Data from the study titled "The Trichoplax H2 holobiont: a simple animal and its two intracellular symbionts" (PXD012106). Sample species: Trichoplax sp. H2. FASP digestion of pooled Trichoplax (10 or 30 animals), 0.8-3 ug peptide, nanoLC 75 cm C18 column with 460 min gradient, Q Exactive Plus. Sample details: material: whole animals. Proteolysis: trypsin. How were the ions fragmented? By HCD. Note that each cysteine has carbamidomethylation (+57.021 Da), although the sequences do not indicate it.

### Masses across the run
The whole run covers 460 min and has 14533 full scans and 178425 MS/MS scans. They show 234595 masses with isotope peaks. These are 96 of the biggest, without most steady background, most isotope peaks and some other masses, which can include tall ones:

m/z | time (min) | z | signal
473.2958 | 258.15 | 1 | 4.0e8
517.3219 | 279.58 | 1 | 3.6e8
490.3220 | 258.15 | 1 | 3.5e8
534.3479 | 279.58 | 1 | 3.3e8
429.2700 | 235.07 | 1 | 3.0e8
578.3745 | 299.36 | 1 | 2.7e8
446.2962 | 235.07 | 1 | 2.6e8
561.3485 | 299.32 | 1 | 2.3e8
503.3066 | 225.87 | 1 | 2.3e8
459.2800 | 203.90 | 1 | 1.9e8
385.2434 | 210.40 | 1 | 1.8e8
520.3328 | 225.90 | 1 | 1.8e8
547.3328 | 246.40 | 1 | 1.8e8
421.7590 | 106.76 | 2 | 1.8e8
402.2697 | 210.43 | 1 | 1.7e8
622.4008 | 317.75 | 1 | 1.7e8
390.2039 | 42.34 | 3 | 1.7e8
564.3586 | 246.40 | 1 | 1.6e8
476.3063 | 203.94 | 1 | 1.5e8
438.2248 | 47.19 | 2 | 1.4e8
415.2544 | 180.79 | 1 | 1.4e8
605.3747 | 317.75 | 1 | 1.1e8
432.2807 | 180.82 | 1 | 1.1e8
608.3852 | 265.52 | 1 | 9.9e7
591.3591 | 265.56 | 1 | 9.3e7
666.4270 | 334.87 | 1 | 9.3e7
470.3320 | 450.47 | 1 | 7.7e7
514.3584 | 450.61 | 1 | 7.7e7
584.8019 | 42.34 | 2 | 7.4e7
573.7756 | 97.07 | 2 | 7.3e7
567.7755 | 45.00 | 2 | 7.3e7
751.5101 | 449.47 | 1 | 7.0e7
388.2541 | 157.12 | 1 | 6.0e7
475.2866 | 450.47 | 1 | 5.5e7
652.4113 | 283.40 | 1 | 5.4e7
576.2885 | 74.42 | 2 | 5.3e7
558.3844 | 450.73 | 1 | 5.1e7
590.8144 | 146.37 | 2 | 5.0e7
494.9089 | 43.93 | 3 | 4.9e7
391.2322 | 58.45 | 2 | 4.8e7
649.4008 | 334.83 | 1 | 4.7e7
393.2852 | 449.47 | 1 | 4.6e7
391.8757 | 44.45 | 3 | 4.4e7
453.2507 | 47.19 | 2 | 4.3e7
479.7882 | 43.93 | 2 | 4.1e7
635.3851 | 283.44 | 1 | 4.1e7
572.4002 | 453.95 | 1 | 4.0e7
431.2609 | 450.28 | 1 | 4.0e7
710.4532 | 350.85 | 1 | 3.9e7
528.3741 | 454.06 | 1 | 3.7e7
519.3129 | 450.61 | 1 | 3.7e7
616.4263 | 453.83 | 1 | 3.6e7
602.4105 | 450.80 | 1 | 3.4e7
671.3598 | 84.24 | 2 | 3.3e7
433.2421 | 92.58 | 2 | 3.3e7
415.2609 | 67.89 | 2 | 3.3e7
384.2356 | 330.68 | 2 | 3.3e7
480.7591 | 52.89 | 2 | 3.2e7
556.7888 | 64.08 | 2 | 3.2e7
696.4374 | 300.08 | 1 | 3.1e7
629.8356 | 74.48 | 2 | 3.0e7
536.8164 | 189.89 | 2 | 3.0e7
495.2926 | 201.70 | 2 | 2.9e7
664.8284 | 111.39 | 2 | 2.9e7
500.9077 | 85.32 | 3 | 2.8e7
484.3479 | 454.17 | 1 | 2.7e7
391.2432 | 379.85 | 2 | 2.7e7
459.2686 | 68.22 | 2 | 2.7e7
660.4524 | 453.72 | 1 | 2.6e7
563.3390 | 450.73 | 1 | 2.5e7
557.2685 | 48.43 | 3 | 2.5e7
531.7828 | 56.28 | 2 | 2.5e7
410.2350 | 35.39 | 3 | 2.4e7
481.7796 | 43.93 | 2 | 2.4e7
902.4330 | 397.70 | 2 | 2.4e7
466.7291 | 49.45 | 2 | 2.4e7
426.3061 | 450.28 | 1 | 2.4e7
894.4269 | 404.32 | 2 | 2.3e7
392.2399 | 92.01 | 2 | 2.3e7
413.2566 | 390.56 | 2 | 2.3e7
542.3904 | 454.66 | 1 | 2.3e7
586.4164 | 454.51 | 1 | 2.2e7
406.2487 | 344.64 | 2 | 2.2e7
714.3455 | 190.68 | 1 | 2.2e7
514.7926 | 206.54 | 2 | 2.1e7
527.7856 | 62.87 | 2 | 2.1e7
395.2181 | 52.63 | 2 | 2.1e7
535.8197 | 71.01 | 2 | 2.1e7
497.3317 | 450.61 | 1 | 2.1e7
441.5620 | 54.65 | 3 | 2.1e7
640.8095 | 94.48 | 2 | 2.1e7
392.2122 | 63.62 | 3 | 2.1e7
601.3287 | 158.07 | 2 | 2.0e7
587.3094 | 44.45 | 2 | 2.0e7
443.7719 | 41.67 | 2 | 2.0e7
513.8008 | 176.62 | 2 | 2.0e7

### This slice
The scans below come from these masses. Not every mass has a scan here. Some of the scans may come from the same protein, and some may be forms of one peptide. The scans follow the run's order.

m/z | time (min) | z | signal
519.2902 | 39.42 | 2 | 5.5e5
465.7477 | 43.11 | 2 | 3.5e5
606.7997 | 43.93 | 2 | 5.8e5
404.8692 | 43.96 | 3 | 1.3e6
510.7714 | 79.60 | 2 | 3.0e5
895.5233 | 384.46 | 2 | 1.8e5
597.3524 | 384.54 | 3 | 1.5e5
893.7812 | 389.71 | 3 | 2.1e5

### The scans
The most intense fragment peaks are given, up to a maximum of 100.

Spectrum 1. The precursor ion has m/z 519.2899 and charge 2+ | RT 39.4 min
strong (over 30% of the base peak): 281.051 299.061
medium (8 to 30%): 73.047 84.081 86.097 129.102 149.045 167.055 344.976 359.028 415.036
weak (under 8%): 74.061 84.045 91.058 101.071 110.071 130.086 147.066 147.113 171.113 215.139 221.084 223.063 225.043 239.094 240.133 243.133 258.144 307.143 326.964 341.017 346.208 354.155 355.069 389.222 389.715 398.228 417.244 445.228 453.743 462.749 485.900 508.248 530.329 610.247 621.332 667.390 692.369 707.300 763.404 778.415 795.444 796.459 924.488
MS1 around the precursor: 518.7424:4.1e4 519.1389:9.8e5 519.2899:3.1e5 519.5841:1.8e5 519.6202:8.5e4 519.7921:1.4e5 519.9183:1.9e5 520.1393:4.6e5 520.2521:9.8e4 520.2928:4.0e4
Interpreted peaks:
- 147.113: y1+ +K
- 346.208: y3+ +AQ
- 417.244: y4+ +A
- 530.329: y5+ +L
- 667.390: y6+ +H
- 795.444: y7+ +Q
- 398.228: y7++
- 924.488: y8+ +E
- 462.749: y8++
- 243.133: b2+ +IE
- 508.248: b4+ +QH
- 621.332: b5+ +L
- 692.369: b6+ +A
- 763.404: b7+ +A
- 129.102: y1-H2O+
- 130.086: y1-NH3+
- 258.144: y2-NH3+
- 778.415: y7-NH3+
- 389.715: y7-NH3++
- 453.743: y8-H2O++
- 215.139: a2+
- 84.045: immonium E-H2O
- 84.081: immonium K-NH3
- 86.097: immonium L/I
- 101.071: immonium Q
- 110.071: immonium H
Peptide matches:
- IEQHLAAQK: firm

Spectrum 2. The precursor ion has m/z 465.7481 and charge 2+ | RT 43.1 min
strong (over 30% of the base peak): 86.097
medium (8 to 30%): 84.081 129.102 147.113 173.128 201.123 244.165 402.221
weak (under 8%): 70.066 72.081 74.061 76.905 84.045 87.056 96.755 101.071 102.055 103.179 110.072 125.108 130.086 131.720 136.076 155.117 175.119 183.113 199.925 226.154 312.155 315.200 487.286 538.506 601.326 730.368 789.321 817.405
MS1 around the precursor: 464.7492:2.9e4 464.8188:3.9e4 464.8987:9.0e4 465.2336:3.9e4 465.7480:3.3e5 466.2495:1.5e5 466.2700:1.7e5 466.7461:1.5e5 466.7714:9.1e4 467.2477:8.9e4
Interpreted peaks:
- 147.113: y1+ +K
- 244.165: y2+ +P
- 315.200: y3+ +A
- 487.286: y5+ +AT
- 601.326: y6+ +N
- 730.368: y7+ +E
- 817.405: y8+ +S
- 201.123: b2+ +LS
- 129.102: y1-H2O+
- 130.086: y1-NH3+
- 226.154: y2-H2O+
- 183.113: b2-H2O+
- 312.155: b3-H2O+
- 173.128: a2+
- 70.066: immonium P
- 74.061: immonium T
- 84.045: immonium E-H2O
- 84.081: immonium K-NH3
- 86.097: immonium L/I
- 87.056: immonium N
- 102.055: immonium E
Peptide matches:
- LSENATAPK: firm

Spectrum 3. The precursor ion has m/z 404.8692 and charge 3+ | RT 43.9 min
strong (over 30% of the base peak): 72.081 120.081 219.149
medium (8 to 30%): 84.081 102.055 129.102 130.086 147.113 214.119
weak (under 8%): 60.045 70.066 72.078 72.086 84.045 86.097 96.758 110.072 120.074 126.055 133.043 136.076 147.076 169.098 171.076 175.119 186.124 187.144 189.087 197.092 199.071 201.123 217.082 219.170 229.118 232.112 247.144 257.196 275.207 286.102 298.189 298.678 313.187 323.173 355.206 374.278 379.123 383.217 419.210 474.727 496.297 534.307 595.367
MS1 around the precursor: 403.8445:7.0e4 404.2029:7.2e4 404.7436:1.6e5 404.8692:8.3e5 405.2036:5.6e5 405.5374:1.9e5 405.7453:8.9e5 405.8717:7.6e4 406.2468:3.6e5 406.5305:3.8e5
Interpreted peaks:
- 147.113: y1+ +K
- 275.207: y2+ +K
- 374.278: y3+ +V
- 534.307: y4+ +C
- 419.210: y7++ +SSE
- 247.144: b2+ +FV
- 129.102: y1-H2O+
- 130.086: y1-NH3+
- 257.196: y2-H2O+
- 323.173: y5-H2O++
- 474.727: y8-H2O++
- 219.149: a2+
- 189.087: int ES-CO
- 199.071: int ES-H2O
- 201.123: int VE-CO
- 217.082: int ES
- 229.118: int VE
- 60.045: immonium S
- 72.081: immonium V
- 84.045: immonium E-H2O
- 84.081: immonium K-NH3
- 102.055: immonium E
- 120.081: immonium F
- 133.043: immonium C(cam)
Peptide matches:
- FVESSECVKK: firm

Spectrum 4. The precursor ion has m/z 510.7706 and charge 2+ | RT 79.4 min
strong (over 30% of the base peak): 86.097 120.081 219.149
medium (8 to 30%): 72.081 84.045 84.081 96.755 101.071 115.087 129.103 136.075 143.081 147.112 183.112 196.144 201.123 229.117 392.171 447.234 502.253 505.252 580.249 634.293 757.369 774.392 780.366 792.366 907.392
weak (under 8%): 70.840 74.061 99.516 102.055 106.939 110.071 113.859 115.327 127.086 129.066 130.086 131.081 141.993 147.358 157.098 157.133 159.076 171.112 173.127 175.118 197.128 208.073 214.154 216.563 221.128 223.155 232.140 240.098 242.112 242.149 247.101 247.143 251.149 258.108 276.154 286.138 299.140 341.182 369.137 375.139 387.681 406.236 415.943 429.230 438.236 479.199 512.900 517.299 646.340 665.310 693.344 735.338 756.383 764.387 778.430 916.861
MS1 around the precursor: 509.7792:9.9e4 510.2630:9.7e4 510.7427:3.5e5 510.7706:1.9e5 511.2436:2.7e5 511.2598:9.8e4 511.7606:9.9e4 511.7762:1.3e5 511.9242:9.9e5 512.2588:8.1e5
Interpreted peaks:
- 147.112: y1+ +K
- 276.154: y2+ +E
- 517.299: y4+ +QL
- 646.340: y5+ +E
- 774.392: y6+ +Q
- 247.143: b2+ +FV
- 129.103: y1-H2O+
- 130.086: y1-NH3+
- 756.383: y6-H2O+
- 757.369: y6-NH3+
- 219.149: a2+
- 502.253: parent-NH3++
- 214.154: int QL-CO
- 240.098: int QE-H2O
- 242.149: int QL
- 258.108: int QE
- 72.081: immonium V
- 84.045: immonium E-H2O
- 84.081: immonium K-NH3
- 86.097: immonium L/I
- 101.071: immonium Q
- 102.055: immonium E
- 120.081: immonium F
Peptide matches:
- FVQEQLEK: firm
Probable second peptide in the scan: LDGTELCGR [z=2] - y1+ 175.118, b2+ 229.117, y2+ 232.140, b3+ 286.138, y3+ 392.171, y4+ 505.252, y5+ 634.293, y6+ 735.338, y7+ 792.366, y8+ 907.392

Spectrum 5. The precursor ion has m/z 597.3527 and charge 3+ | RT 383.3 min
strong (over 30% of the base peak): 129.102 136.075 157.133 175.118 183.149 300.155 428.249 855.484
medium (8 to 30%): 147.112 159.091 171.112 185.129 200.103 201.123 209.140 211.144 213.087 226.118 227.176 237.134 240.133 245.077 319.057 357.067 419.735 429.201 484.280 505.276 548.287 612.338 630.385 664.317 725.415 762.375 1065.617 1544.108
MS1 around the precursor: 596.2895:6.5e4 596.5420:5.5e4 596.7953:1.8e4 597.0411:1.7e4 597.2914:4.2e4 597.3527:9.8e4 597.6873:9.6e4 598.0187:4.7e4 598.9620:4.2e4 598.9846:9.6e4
Interpreted peaks:
- 147.112: y1+ +K
- 630.385: y5+
- 855.484: y7+ +PQ
- 428.249: y7++
- 1065.617: y9+ +PI
- 185.129: b2+ +AI
- 300.155: b3+ +D
- 484.280: b5+ +LA
- 612.338: b6+ +Q
- 725.415: b7+ +L
- 129.102: y1-H2O+
- 419.735: y7-NH3++
- 157.133: a2+
Peptide matches:
- AIDLAQLPIPQLEQLK: firm

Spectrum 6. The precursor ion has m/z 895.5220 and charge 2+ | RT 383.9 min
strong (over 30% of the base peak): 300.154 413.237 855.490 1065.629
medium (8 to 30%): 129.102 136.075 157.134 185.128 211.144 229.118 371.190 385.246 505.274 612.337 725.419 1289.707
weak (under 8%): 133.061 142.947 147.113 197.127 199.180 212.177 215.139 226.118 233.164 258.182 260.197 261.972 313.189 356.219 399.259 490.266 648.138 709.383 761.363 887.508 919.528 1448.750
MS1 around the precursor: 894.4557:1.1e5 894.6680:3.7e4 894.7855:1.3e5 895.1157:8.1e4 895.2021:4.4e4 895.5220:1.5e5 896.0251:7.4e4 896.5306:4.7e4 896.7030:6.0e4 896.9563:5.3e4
The same neutral mass as scan 5, in a different charge state. The peaks in common include scan 5's b2+, b3+, b6+, b7+, y1+, y7+ and y9+.
Interpreted peaks:
- 147.113: y1+ +K
- 260.197: y2+ +L
- 855.490: y7+
- 1065.629: y9+ +PI
- 185.128: b2+ +AI
- 300.154: b3+ +D
- 413.237: b4+ +L
- 612.337: b6+ +AQ
- 725.419: b7+ +L
- 129.102: y1-H2O+
- 157.134: a2+
- 385.246: a4+
- 211.144: int LP
- 226.118: int PQ
- 229.118: int ID
- 313.189: int LAQ
- 371.190: int QLE
- 709.383: int PQLEQL
Peptide matches:
- AIDLAQLPIPQLEQLK: firm

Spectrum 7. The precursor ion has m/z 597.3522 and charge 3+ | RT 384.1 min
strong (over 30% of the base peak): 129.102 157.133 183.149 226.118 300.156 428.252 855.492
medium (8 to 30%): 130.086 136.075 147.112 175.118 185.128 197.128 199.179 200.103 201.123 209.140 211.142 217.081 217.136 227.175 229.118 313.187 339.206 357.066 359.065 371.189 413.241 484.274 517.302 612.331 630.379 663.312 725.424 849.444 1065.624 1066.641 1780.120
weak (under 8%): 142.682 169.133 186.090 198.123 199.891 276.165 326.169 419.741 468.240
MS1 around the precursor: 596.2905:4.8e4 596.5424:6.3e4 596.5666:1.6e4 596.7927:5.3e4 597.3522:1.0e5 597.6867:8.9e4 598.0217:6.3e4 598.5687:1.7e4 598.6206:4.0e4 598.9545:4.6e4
Same precursor as scan 5. Shared peaks include that scan's b5+, b6+, b7+, y1+, y5+, y7+, y7++ and y9+.
Interpreted peaks:
- 147.112: y1+ +K
- 517.302: y4+ +EQL
- 630.379: y5+ +L
- 855.492: y7+ +PQ
- 428.252: y7++
- 1065.624: y9+ +PI
- 185.128: b2+ +AI
- 300.156: b3+ +D
- 413.241: b4+ +L
- 484.274: b5+ +A
- 612.331: b6+ +Q
- 725.424: b7+ +L
- 129.102: y1-H2O+
- 130.086: y1-NH3+
- 419.741: y7-NH3++
- 157.133: a2+
- 183.149: int LP-CO
- 198.123: int PQ-CO
- 200.103: int AQ
- 201.123: int ID-CO
- 211.142: int LP
- 226.118: int PQ
- 229.118: int ID
- 313.187: int LAQ
- 371.189: int QLE
Peptide matches:
- AIDLAQLPIPQLEQLK: firm

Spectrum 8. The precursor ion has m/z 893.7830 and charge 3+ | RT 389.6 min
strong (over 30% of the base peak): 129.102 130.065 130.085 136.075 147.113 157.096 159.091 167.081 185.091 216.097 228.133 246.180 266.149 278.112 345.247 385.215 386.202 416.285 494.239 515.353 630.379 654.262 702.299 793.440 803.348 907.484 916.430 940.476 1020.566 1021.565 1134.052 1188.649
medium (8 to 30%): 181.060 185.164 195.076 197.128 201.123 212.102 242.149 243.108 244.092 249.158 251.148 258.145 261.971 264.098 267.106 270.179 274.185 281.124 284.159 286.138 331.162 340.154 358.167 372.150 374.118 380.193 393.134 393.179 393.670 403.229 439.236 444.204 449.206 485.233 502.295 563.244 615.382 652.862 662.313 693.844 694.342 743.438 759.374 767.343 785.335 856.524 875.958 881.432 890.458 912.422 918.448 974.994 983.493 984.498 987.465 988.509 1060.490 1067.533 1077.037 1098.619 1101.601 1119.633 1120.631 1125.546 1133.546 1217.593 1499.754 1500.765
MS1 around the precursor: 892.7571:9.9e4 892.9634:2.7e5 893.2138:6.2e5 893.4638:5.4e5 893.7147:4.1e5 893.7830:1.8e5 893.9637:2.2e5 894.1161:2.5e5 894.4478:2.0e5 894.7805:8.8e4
Interpreted peaks:
- 147.113: y1+ +K
- 403.229: y3+ +QQ
- 502.295: y4+ +V
- 615.382: y5+ +L
- 743.438: y6+ +Q
- 856.524: y7+ +L
- 1098.619: y9+ +NQ
- 875.958: y15++
- 216.097: b2+ +SQ
- 444.204: b4+ +LD
- 702.299: b6+ +EE
- 129.102: y1-H2O+
- 130.085: y1-NH3+
- 258.145: y2-NH3+
- 386.202: y3-NH3+
Peptide matches:
- SQLDEEVQMFTSSVNQLQLVQQK: firm

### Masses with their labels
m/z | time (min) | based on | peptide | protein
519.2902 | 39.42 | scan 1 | IEQHLAAQK | Prefoldin subunit 5 (B3RQD6)
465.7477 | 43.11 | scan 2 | LSENATAPK | Deoxyuridine 5'-triphosphate nucleotidohydrolase (B3RU43)
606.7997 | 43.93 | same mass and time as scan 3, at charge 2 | FVESSECVKK | Prefoldin subunit 5 (B3RQD6)
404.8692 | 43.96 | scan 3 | FVESSECVKK | Prefoldin subunit 5 (B3RQD6)
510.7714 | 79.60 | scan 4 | FVQEQLEK | Prefoldin subunit 5 (B3RQD6)
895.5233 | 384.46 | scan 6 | AIDLAQLPIPQLEQLK | Prefoldin subunit 5 (B3RQD6)
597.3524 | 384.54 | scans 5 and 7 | AIDLAQLPIPQLEQLK | Prefoldin subunit 5 (B3RQD6)
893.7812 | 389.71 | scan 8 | SQLDEEVQMFTSSVNQLQLVQQK | Prefoldin subunit 5 (B3RQD6)

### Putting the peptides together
- Scans 1, 3, 4, 5, 6, 7 and 8: 5 peptides of Prefoldin subunit 5 (TRIADDRAFT_53868, B3RQD6, Trichoplax adhaerens). These scans cover residues 8-56, 114-121 and 144-152 of its 157 residues.